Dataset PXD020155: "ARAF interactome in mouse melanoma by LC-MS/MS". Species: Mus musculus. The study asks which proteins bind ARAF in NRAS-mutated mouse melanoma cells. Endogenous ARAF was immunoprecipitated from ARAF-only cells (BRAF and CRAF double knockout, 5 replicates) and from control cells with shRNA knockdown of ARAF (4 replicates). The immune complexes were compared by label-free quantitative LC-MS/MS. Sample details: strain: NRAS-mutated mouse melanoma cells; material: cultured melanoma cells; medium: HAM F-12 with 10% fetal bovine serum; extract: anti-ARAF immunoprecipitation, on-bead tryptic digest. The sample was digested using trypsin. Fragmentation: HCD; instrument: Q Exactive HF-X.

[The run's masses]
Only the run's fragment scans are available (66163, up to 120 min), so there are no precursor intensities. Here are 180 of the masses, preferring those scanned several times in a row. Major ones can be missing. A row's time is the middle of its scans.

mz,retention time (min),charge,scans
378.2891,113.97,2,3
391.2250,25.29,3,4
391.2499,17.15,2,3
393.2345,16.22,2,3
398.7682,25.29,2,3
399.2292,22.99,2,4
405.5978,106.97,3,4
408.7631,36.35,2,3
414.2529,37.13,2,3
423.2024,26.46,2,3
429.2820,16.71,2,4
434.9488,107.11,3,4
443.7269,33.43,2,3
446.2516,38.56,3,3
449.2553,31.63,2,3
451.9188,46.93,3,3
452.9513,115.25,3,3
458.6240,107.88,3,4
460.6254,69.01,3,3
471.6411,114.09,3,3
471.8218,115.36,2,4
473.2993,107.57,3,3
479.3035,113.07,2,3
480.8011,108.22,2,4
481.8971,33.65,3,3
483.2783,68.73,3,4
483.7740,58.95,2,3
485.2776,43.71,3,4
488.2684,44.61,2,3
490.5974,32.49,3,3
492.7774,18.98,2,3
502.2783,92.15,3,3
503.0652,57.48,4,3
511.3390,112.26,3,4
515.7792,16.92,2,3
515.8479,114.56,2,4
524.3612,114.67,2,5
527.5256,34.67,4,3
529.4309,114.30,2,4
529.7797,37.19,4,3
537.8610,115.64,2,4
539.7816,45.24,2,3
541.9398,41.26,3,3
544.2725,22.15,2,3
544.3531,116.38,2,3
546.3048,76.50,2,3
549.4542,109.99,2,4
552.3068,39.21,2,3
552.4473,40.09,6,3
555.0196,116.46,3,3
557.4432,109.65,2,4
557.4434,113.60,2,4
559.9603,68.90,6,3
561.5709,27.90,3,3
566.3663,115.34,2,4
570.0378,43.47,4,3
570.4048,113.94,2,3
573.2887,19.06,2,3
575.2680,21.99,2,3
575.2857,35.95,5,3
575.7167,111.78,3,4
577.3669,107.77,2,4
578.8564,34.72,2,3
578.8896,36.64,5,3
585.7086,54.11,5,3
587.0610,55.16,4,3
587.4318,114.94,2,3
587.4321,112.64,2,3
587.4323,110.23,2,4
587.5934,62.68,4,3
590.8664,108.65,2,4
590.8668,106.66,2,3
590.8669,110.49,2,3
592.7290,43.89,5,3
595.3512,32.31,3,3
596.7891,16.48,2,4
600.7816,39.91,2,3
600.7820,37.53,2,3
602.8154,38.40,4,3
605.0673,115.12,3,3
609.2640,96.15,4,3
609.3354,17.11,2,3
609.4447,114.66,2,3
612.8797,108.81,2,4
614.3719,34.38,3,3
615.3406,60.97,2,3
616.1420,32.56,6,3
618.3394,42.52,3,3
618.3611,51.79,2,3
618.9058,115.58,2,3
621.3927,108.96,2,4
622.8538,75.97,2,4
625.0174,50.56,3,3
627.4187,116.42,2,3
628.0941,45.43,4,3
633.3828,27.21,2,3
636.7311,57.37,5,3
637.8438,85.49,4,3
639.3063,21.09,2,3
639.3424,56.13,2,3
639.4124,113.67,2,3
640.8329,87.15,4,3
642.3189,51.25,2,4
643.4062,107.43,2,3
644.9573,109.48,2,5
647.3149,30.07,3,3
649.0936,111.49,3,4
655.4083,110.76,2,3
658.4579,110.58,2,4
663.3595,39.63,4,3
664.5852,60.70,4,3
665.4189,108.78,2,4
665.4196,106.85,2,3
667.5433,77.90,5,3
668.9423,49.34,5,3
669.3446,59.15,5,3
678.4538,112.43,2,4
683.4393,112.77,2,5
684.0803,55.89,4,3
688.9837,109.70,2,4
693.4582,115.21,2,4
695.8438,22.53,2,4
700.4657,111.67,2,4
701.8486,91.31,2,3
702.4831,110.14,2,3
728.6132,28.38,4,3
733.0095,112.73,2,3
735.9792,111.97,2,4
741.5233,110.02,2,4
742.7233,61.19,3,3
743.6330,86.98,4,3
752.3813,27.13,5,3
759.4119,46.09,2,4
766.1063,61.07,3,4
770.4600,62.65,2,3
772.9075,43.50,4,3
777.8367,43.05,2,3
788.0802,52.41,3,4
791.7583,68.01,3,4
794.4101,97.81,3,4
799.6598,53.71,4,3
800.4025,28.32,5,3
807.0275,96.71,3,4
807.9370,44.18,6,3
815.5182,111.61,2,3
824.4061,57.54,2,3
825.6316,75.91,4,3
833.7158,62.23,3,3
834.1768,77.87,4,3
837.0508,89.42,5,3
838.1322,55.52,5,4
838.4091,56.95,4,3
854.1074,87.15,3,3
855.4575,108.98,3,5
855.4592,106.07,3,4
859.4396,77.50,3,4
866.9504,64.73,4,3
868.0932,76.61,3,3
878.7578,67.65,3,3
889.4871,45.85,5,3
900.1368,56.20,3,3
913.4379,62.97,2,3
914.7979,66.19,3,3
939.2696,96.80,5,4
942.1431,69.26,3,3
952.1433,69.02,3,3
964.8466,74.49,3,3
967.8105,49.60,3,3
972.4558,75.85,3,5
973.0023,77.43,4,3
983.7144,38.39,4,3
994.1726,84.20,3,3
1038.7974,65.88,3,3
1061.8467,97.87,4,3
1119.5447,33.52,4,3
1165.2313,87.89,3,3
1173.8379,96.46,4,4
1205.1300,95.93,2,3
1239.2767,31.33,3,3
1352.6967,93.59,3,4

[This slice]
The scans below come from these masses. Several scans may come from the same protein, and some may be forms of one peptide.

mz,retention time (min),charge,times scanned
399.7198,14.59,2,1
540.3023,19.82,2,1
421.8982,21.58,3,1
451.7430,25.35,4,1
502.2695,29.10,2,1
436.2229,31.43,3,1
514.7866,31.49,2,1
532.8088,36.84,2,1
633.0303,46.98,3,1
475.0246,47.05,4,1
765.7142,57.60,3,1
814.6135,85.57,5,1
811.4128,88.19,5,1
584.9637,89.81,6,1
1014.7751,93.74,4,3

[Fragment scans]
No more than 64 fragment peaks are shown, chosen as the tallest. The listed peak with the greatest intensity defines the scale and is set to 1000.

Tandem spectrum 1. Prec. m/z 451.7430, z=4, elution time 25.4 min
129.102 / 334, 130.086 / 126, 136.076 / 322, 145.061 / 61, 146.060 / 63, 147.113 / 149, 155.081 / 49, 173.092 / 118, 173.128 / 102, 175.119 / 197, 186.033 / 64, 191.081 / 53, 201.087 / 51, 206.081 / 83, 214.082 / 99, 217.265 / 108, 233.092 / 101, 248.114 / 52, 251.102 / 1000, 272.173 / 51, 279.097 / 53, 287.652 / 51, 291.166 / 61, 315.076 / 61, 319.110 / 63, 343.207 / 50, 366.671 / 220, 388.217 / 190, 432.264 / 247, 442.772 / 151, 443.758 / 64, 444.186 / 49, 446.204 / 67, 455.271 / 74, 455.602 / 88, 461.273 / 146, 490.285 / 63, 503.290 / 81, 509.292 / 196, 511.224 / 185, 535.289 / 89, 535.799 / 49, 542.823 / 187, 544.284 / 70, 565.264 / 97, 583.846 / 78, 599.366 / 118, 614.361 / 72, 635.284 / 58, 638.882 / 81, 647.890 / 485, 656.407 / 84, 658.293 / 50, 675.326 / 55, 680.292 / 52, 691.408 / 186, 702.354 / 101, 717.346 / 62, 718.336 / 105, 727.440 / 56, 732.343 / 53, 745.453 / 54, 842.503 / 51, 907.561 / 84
Top hit: DYGSSPLHRFKKPGSK, 0.99
Protein: Polypyrimidine tract-binding protein 1 (Ptbp1, P17225)
Assigned peaks:
129.102	y(1)-H2O+
130.086	y(1)-NH3+
136.076	imm Y
145.061	internal GS
147.113	y(1)+
155.081	internal PG
251.102	a(2)+
279.097	b(2)+
291.166	y(3)+
388.217	y(4)+
432.264	y(11)+++
461.273	y(12)+++
490.285	y(13)+++
509.292	y(14)+++
542.823	y(9)++
599.366	y(10)++
638.882	y(11)-H2O++
647.890	y(11)++
691.408	y(12)++

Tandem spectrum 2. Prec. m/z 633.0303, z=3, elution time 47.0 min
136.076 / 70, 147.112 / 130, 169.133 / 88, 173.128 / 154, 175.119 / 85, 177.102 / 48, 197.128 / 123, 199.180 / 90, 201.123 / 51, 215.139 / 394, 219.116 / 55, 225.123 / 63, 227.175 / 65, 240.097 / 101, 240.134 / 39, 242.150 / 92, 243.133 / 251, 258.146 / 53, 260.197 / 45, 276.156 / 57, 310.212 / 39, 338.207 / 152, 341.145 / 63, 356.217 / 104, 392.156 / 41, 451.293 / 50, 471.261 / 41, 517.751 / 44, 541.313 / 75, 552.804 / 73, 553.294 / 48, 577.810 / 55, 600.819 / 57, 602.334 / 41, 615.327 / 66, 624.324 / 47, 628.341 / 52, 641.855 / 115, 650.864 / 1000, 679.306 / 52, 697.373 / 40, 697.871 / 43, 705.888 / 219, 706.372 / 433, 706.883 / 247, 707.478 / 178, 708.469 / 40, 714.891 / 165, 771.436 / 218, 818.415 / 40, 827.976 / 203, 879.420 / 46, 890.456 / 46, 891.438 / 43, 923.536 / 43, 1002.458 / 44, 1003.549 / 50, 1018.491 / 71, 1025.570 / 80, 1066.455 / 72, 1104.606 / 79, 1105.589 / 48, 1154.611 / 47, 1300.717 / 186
Top hit: ELLLQPVTISRNEKEK, 0.99
Protein: Actin-related protein 2/3 complex subunit 4 (Arpc4, P59999)
Assigned peaks:
147.112	y(1)+
169.133	internal PV-CO
173.128	internal VT-CO
197.128	internal PV
199.180	internal LL-CO
201.123	internal VT
215.139	a(2)+
225.123	b(2)-H2O+
227.175	internal LL
242.150	internal LQ
243.133	b(2)+
258.146	y(2)-H2O+
276.156	y(2)+
338.207	b(3)-H2O+
356.217	b(3)+
451.293	b(4)-H2O+
552.804	y(9)++
602.334	y(10)++
641.855	y(11)-H2O++
650.864	y(11)++
705.888	y(12)-H2O++
706.372	y(12)-NH3++
714.891	y(12)++
771.436	y(13)++
827.976	y(14)++
890.456	y(7)+
1003.549	y(8)+
1104.606	y(9)+
1300.717	y(11)+

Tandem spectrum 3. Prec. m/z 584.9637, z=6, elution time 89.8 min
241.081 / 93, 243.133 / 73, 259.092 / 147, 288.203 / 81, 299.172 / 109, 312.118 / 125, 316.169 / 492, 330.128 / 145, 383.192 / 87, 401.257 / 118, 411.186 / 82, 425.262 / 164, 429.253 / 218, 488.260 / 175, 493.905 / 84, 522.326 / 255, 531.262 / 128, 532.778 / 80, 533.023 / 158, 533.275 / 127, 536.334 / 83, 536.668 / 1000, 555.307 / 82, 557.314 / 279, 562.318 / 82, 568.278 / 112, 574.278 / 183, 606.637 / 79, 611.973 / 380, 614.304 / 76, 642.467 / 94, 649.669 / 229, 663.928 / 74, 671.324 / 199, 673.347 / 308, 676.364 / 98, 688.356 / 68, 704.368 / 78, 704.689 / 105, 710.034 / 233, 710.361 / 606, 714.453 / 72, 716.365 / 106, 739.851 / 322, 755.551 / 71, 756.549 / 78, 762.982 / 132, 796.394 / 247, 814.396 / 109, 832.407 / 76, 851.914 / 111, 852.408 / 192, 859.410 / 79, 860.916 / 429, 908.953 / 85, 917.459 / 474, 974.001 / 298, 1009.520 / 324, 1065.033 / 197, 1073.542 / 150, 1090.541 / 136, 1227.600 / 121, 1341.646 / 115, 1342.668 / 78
Top hit: MALIQMGSVEEAVQALIELHNHDLGENHHLR, 0.99
Protein: Polypyrimidine tract-binding protein 1 (Ptbp1, P17225)
Assigned peaks:
241.081	internal EE-H2O
243.133	internal IE
259.092	internal EE
288.203	y(2)+
299.172	internal AVQ
312.118	internal EEA-H2O
316.169	b(3)+
330.128	internal EEA
401.257	a(4)+
425.262	y(3)+
429.253	b(4)+
488.260	y(8)++
531.262	y(13)+++
557.314	b(5)+
562.318	y(4)+
574.278	y(14)+++
611.973	y(15)+++
614.304	y(10)++
649.669	y(16)+++
671.324	y(11)++
673.347	y(17)+++
676.364	y(5)+
688.356	b(6)+
739.851	y(12)++
796.394	y(13)++
814.396	b(8)-H2O+
832.407	b(8)+
851.914	y(14)-H2O++
852.408	y(14)-NH3++
860.916	y(14)++
908.953	y(15)-NH3++
917.459	y(15)++
974.001	y(16)++
1009.520	y(17)++
1065.033	y(18)-NH3++
1073.542	y(18)++
1090.541	y(9)+
1227.600	y(10)+
1341.646	y(11)+

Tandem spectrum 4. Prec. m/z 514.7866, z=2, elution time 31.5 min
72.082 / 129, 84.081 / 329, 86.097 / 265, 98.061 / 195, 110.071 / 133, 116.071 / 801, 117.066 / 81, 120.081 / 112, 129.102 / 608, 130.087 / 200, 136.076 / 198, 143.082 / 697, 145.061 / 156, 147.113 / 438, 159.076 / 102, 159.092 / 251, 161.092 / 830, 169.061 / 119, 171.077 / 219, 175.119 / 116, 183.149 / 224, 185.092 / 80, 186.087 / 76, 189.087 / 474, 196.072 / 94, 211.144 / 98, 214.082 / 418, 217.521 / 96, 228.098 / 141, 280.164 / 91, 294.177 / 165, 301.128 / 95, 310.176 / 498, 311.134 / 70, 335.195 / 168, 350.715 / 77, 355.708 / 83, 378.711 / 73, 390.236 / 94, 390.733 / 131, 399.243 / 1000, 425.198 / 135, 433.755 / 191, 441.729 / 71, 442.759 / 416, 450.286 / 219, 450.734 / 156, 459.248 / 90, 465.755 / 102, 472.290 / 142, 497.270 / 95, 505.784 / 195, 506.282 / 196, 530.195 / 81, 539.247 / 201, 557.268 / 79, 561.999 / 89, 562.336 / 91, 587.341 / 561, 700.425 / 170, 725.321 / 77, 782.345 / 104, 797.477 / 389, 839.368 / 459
Top hit: GSSPLHRFK, 0.99
Protein: Polypyrimidine tract-binding protein 1 (Ptbp1, P17225)
Assigned peaks:
84.081	imm K-NH3
86.097	imm L/I
110.071	imm H
117.066	a(2)+
120.081	imm F
129.102	y(1)-H2O+
130.087	y(1)-NH3+
145.061	b(2)+
147.113	y(1)+
214.082	b(3)-H2O+
294.177	y(2)+
311.134	b(4)-H2O+
350.715	y(5)++
390.733	y(6)-NH3++
399.243	y(6)++
433.755	y(7)-H2O++
441.729	b(8)++
442.759	y(7)++
450.286	y(3)+
505.784	precursor-H2O++
506.282	precursor-H2O++ M+1
587.341	y(4)+
700.425	y(5)+
797.477	y(6)+

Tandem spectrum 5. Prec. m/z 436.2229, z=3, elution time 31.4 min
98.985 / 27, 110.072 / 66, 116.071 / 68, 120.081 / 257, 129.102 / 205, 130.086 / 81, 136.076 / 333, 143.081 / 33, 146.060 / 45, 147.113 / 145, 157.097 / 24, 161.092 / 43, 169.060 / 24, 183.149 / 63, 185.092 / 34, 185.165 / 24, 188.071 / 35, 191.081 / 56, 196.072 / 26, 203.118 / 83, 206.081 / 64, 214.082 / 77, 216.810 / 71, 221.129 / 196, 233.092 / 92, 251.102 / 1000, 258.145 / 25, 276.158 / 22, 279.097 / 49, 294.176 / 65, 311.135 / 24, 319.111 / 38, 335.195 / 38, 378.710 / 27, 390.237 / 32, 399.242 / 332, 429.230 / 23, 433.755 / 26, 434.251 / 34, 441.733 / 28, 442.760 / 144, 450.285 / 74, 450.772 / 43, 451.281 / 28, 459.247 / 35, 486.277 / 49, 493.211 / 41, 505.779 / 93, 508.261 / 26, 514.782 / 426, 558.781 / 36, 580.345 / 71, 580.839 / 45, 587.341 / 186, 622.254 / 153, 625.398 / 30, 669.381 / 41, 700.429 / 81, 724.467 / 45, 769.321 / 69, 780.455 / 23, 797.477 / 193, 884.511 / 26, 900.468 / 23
Relative to scan 4, the neutral mass is about 278.09 Da heavier. Recurring here: that scan's y(1)+, y(3)+, y(4)+, y(5)+, y(6)+, y(6)++ and y(7)++.
Top hit: DYGSSPLHRFK, 0.99
Protein: Polypyrimidine tract-binding protein 1 (Ptbp1, P17225)
Assigned peaks:
110.072	imm H
120.081	imm F
129.102	y(1)-H2O+
130.086	y(1)-NH3+
136.076	imm Y
147.113	y(1)+
157.097	internal SP-CO
185.092	internal SP
251.102	a(2)+
279.097	b(2)+
399.242	y(6)++
433.755	y(7)-H2O++
434.251	y(7)-NH3++
442.760	y(7)++
450.285	y(3)+
486.277	y(8)++
505.779	y(9)-H2O++
514.782	y(9)++
587.341	y(4)+
700.429	y(5)+
780.455	y(6)-NH3+
797.477	y(6)+
884.511	y(7)+

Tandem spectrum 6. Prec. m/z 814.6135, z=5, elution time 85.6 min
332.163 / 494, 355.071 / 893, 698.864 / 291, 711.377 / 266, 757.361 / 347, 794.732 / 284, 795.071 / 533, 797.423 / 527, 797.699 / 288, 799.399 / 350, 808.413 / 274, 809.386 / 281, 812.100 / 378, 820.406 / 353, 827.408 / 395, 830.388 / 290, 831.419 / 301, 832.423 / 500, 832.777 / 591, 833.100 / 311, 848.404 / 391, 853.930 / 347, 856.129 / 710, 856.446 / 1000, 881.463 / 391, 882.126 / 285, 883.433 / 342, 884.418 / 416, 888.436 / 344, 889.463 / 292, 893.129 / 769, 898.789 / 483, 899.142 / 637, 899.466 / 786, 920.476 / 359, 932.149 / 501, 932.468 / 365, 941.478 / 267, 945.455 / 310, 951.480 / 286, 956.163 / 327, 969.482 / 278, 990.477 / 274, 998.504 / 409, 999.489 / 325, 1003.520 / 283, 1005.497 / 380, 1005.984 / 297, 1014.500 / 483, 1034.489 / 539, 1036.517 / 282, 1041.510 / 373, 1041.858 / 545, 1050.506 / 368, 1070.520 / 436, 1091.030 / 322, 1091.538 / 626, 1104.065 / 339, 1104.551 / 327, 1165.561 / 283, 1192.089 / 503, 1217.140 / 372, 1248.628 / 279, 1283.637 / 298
Top hit: M[+15.9949]ALIQMGSVEEAVQALIELHNHDLGENHHLRVSFSK, 0.75; alternatively MALIQM[+15.9949]GSVEEAVQALIELHNHDLGENHHLRVSFSK, 0.10
Protein: Polypyrimidine tract-binding protein 1 (Ptbp1, P17225)
Assigned peaks (first sequence):
332.163	b(3)+
794.732	y(20)+++
795.071	y(20)+++ M+1
830.388	b(8)-H2O+
832.423	y(21)+++
848.404	b(8)+
888.436	y(15)++
898.789	y(23)+++
945.455	y(16)++
998.504	y(26)+++
1005.497	y(17)-NH3++
1041.510	y(27)+++
1070.520	y(18)++
1283.637	y(22)++

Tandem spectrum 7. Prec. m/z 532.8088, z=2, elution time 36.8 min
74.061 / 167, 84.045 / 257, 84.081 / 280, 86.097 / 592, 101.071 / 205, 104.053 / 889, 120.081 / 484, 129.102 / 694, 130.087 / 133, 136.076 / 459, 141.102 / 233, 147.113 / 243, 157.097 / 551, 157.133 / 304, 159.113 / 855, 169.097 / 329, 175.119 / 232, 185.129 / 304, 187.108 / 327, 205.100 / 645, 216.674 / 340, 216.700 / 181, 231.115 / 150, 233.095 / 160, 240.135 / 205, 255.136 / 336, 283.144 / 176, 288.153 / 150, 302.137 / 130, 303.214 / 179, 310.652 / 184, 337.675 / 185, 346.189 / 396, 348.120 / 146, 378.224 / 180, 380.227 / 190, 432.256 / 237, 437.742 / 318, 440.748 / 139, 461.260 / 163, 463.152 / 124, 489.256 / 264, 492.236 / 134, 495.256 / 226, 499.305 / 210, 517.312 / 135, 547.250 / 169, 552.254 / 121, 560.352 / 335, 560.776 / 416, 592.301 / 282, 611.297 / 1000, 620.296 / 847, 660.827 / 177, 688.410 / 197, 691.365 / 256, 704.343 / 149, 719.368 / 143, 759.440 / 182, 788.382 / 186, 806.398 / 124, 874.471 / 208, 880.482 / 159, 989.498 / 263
Top hit: unassigned

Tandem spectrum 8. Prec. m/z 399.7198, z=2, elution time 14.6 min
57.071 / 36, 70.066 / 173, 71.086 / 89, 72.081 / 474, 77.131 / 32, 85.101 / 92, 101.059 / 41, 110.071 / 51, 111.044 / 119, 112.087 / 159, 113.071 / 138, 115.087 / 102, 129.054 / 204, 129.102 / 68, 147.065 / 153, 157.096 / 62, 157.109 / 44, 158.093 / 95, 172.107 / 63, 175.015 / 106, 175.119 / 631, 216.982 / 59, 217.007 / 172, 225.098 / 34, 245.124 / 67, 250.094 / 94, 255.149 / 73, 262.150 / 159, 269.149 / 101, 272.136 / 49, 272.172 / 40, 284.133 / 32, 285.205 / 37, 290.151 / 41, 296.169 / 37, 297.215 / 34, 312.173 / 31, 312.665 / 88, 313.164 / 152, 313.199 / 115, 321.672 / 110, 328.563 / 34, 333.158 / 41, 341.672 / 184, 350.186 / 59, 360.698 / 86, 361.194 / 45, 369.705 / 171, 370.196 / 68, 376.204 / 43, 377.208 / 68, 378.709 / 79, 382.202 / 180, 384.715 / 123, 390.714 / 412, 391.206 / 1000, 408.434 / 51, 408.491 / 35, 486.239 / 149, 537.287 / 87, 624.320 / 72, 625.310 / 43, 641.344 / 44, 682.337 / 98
Top hit: VGRSHSR, 0.98
Protein: Ataxin 2-like (Atxn2l, A0A0U1RPL0)
Assigned peaks:
72.081	imm V
110.071	imm H
112.087	imm R-NH3
129.102	a(2)+
157.096	b(2)+
157.109	y(1)-H2O+
158.093	y(1)-NH3+
175.119	y(1)+
225.098	internal SH
245.124	y(2)-NH3+
262.150	y(2)+
269.149	b(5)++
285.205	a(3)+
296.169	b(3)-NH3+
312.665	b(6)++
313.164	y(5)-NH3++
313.199	b(3)+
321.672	y(5)++
341.672	y(6)-NH3++
350.186	y(6)++
390.714	precursor-H2O++
391.206	precursor-NH3++
486.239	y(4)+
537.287	b(5)+
624.320	b(6)+
625.310	y(5)-NH3+
682.337	y(6)-NH3+

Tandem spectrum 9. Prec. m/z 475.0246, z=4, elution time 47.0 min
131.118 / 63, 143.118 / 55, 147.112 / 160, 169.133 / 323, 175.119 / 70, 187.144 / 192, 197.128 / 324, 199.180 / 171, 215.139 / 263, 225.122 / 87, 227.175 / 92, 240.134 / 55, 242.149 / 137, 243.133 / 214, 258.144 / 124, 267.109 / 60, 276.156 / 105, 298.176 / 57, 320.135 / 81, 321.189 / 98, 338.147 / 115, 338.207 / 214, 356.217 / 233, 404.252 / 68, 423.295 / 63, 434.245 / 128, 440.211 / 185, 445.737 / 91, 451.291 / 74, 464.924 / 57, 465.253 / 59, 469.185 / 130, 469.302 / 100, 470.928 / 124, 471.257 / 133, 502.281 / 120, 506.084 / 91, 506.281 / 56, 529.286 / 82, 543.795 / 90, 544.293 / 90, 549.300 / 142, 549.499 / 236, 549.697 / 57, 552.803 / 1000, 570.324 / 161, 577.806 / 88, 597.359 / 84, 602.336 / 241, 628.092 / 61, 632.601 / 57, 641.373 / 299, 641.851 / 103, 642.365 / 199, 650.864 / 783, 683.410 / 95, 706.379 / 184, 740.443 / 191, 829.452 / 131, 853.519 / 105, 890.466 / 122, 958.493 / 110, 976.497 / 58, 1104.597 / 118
The same neutral mass as scan 2, at another charge and at about the same time. The peaks in common include scan 2's b(3)+, y(1)+, y(2)+, y(7)+, y(9)+, y(9)++, y(10)++ and y(11)++.
Top hit: ELLLQPVTISRNEKEK, 0.99
Protein: Actin-related protein 2/3 complex subunit 4 (Arpc4, P59999)
Assigned peaks:
147.112	y(1)+
169.133	internal PV-CO
197.128	internal PV
199.180	internal LL-CO
215.139	a(2)+
225.122	b(2)-H2O+
227.175	internal LL
242.149	internal LQ
243.133	b(2)+
258.144	y(2)-H2O+
276.156	y(2)+
298.176	internal PVT
338.207	b(3)-H2O+
356.217	b(3)+
404.252	y(3)+
434.245	y(11)+++
445.737	y(7)++
451.291	b(4)-H2O+
469.302	b(4)+
502.281	y(8)++
543.795	y(9)-H2O++
544.293	y(9)-NH3++
552.803	y(9)++
597.359	b(5)+
602.336	y(10)++
641.851	y(11)-H2O++
650.864	y(11)++
706.379	y(12)-NH3++
890.466	y(7)+
1104.597	y(9)+

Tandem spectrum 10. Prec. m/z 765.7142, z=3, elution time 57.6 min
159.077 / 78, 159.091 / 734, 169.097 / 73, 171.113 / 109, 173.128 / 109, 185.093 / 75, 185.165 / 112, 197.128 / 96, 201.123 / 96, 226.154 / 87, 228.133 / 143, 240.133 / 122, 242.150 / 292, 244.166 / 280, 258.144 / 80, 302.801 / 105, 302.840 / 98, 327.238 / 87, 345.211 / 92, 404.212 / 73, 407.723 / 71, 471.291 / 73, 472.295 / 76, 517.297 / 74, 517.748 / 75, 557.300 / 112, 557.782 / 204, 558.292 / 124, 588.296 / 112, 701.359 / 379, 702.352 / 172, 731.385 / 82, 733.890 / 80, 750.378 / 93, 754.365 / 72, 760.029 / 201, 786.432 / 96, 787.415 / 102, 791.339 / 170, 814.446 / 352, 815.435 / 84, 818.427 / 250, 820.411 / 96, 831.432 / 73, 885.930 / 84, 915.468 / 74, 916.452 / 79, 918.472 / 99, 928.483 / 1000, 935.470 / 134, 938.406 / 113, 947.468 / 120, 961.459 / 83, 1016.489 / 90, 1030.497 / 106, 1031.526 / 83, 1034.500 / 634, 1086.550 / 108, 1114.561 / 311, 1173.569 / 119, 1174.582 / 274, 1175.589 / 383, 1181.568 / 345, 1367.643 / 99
Top hit: RSLAESGLNWFSESEEKTPK, 0.99
Protein: Neuron navigator 1 (Nav1, Q8CH77)
Assigned peaks:
159.091	imm W
171.113	internal GL
173.128	internal SL-CO
201.123	internal SL
226.154	y(2)-H2O+
228.133	internal LN
240.133	internal EK-H2O
244.166	y(2)+
258.144	internal EK
345.211	y(3)+
407.723	b(8)++
517.748	y(9)++
557.300	b(5)+
557.782	b(10)++
701.359	b(7)+
731.385	y(6)+
760.029	precursor-NH3+++
814.446	b(8)+
818.427	y(7)+
928.483	b(9)+
947.468	y(8)+
961.459	y(17)-NH3++
1016.489	y(9)-H2O+
1034.500	y(9)+
1114.561	b(10)+
1181.568	y(10)+
1367.643	y(11)+

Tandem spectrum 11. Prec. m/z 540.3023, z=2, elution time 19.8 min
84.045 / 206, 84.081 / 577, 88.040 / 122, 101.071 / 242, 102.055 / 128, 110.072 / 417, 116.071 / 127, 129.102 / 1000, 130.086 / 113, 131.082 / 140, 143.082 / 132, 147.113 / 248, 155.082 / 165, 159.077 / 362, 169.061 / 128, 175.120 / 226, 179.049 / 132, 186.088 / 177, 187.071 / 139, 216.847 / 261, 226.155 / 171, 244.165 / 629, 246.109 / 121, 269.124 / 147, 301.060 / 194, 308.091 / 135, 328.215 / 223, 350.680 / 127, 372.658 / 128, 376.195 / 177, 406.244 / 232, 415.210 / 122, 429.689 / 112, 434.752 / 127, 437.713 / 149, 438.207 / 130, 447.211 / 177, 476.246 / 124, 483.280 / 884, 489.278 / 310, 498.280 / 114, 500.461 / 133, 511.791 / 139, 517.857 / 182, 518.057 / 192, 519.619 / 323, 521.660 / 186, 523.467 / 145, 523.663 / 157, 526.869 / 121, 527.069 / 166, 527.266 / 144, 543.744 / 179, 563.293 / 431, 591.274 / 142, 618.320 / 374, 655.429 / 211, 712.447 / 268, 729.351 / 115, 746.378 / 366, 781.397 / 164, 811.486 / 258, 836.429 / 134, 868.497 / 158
Top hit: GGPGPSQRVPK, 0.99
Protein: pre-mRNA 3' end processing protein WDR33 (Wdr33, Q8K4P0)
Assigned peaks:
84.045	imm Q-NH3
84.081	imm K-NH3
101.071	imm Q
129.102	y(1)-H2O+
130.086	y(1)-NH3+
147.113	y(1)+
226.155	y(2)-H2O+
244.165	y(2)+
269.124	b(4)+
406.244	y(7)++
434.752	y(8)++
483.280	y(9)++
511.791	y(10)++
811.486	y(7)+
836.429	b(9)+
868.497	y(8)+

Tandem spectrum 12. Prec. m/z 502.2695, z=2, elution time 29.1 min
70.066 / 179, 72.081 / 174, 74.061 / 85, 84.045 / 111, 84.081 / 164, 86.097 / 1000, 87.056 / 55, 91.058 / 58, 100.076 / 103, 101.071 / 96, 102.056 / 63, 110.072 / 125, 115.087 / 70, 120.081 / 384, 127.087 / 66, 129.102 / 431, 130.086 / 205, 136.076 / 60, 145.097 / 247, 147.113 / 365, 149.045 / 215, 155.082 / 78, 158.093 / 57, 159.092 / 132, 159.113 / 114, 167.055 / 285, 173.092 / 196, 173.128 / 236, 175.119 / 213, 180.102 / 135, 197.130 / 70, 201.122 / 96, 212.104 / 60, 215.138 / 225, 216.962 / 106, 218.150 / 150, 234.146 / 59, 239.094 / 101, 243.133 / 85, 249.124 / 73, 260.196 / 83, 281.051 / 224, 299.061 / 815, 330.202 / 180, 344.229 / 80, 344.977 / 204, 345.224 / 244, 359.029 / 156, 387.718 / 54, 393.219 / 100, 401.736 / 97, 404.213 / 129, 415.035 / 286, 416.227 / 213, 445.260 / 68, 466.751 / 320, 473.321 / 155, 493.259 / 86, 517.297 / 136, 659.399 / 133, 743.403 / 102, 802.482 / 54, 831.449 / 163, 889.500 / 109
Top hit: ATGDWKGLR, 0.99
Protein: Large ribosomal subunit protein uL11 (Rpl12, P35979)
Assigned peaks:
74.061	imm T
84.081	imm K-NH3
86.097	imm L/I
145.097	a(2)+
155.082	b(2)-H2O+
158.093	y(1)-NH3+
159.092	imm W
173.092	b(2)+
175.119	y(1)+
212.104	b(3)-H2O+
330.202	y(5)++
345.224	y(3)+
387.718	y(6)++
416.227	y(7)++
466.751	y(8)++
473.321	y(4)+
493.259	precursor-H2O++
659.399	y(5)+
831.449	y(7)+

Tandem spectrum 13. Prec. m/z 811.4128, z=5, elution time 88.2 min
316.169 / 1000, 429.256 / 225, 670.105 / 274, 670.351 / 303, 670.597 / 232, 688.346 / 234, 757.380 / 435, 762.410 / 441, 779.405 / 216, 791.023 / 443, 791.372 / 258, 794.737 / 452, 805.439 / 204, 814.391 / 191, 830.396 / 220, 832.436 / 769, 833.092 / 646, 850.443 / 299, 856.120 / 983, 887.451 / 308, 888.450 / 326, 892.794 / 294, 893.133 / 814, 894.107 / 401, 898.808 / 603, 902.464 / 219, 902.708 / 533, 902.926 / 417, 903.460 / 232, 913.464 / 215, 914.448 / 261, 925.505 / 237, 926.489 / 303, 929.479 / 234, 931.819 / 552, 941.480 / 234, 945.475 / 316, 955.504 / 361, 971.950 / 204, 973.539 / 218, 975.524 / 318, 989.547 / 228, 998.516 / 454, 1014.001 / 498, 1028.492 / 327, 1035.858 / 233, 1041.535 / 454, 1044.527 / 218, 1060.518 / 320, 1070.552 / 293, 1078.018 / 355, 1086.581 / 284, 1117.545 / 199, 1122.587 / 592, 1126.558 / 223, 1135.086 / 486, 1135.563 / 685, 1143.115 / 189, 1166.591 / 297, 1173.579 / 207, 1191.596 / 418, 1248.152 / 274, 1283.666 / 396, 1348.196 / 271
Compared with scan 3, the neutral mass is about 548.29 Da heavier. Recurring here: that scan's b(3)+, b(4)+ and b(6)+. Moved by the same mass, divided by the ion's charge: scan 3's y(8)++ to 762.410 (y(13)++ here), y(10)++ to 888.450 (y(15)++ here), y(11)++ to 945.475 (y(16)++ here), y(12)++ to 1014.001 (y(17)++ here), y(13)++ to 1070.552 (y(18)++ here).
Top hit: MALIQMGSVEEAVQALIELHNHDLGENHHLRVSFSK, 0.99
Protein: Polypyrimidine tract-binding protein 1 (Ptbp1, P17225)
Assigned peaks:
316.169	b(3)+
429.256	b(4)+
670.351	b(6)-H2O+
688.346	b(6)+
762.410	y(13)++
794.737	y(20)+++
814.391	b(8)-H2O+
832.436	y(21)+++
856.120	y(22)+++
888.450	y(15)++
898.808	y(23)+++
913.464	b(9)-H2O+
914.448	b(9)-NH3+
931.819	y(24)+++
945.475	y(16)++
955.504	y(25)+++
998.516	y(26)+++
1014.001	y(17)++
1041.535	y(27)+++
1060.518	b(10)+
1070.552	y(18)++
1122.587	y(30)+++
1126.558	y(19)-NH3++
1191.596	y(20)++
1248.152	y(21)++
1283.666	y(22)++

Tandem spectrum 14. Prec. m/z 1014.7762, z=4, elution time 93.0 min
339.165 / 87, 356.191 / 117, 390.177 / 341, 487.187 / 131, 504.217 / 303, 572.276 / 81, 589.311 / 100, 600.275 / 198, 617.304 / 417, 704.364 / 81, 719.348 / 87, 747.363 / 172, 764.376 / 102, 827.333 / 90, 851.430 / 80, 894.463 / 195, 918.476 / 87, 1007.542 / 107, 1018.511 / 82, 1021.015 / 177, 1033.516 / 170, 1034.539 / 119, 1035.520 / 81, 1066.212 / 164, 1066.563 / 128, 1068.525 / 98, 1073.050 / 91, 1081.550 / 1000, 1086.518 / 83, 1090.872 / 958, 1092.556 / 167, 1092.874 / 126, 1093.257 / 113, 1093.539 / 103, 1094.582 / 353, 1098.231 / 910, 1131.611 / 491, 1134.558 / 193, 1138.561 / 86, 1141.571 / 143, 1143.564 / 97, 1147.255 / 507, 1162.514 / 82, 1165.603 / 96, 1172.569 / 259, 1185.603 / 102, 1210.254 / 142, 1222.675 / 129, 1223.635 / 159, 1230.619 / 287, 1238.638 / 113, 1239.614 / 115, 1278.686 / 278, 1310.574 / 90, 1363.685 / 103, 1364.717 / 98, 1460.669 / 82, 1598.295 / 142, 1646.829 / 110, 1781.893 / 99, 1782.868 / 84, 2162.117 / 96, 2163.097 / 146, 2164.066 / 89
Top hit: NFQNIFPPSATLHLSNIPPSVSEDDLKSLFSSNGGVVK, 0.90
Protein: Polypyrimidine tract-binding protein 1 (Ptbp1, P17225)
Assigned peaks:
356.191	internal QNI
390.177	b(3)+
487.187	b(4)-NH3+
504.217	b(4)+
589.311	a(5)+
600.275	b(5)-NH3+
617.304	b(5)+
764.376	b(6)+
894.463	y(9)+
1007.542	y(10)+
1073.050	y(21)-NH3++
1081.550	y(21)++
1094.582	y(11)+
1098.231	y(32)+++
1147.255	y(33)+++
1222.675	y(12)+
1238.638	y(24)++
1363.685	y(26)++
1646.829	y(32)++
1781.893	b(16)+
2162.117	y(21)+

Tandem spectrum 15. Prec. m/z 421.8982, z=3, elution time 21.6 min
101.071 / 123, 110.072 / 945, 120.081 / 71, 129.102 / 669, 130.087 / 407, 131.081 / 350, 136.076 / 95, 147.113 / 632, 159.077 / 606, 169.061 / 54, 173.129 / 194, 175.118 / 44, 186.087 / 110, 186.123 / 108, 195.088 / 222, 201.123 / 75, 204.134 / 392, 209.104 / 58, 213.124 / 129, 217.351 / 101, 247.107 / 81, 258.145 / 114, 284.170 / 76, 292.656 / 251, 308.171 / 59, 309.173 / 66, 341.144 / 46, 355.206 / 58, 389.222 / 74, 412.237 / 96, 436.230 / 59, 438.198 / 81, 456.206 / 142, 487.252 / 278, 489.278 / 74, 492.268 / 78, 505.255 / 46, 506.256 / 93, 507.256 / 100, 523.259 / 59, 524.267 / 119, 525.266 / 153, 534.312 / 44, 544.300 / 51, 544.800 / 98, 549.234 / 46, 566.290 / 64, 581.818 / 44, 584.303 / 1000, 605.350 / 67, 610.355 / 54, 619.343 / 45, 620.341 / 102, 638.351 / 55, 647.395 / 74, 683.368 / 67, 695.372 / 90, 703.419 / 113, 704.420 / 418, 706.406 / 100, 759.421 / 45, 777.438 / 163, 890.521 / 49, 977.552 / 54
Top hit: TGQSLATLHAHK, 0.99
Protein: pre-mRNA 3' end processing protein WDR33 (Wdr33, Q8K4P0)
Assigned peaks:
101.071	imm Q
110.072	imm H
129.102	y(1)-H2O+
130.087	y(1)-NH3+
131.081	a(2)+
147.113	y(1)+
159.077	b(2)+
173.129	internal SL-CO
186.087	internal GQ
201.123	internal SL
209.104	internal HA
284.170	y(2)+
355.206	y(3)+
389.222	y(7)++
487.252	b(5)+
489.278	y(9)++
492.268	y(4)+
544.300	y(10)-H2O++
544.800	y(10)-NH3++
581.818	y(11)++
605.350	y(5)+
706.406	y(6)+
759.421	y(7)-H2O+
777.438	y(7)+
890.521	y(8)+
977.552	y(9)+

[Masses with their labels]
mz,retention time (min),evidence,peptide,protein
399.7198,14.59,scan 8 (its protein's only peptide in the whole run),VGRSHSR,Atxn2l (rests on one peptide)
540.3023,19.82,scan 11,GGPGPSQRVPK,Wdr33
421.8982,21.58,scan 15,TGQSLATLHAHK,Wdr33
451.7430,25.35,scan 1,DYGSSPLHRFKKPGSK,Ptbp1
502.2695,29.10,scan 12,ATGDWKGLR,Rpl12
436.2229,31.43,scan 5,DYGSSPLHRFK,Ptbp1
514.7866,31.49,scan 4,GSSPLHRFK,Ptbp1
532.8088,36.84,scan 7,unassigned,-
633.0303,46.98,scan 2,ELLLQPVTISRNEKEK,Arpc4
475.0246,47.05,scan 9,ELLLQPVTISRNEKEK,Arpc4
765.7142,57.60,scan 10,RSLAESGLNWFSESEEKTPK,Nav1
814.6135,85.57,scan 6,M[+15.9949]ALIQMGSVEEAVQALIELHNHDLGENHHLRVSFSK (site uncertain),Ptbp1
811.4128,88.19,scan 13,MALIQMGSVEEAVQALIELHNHDLGENHHLRVSFSK,Ptbp1
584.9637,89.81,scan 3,MALIQMGSVEEAVQALIELHNHDLGENHHLR,Ptbp1
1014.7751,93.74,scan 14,NFQNIFPPSATLHLSNIPPSVSEDDLKSLFSSNGGVVK,Ptbp1

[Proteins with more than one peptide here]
- Scans 1, 3, 4, 5, 6, 13 and 14: 6 peptides of Polypyrimidine tract-binding protein 1 (Ptbp1, P17225). These scans cover residues 453-506 and 517-552 of its 555 residues.
- Scans 11 and 15: 2 peptides of pre-mRNA 3' end processing protein WDR33 (Wdr33, Q8K4P0). These scans cover residues 277-288 and 1257-1267 of its 1330 residues.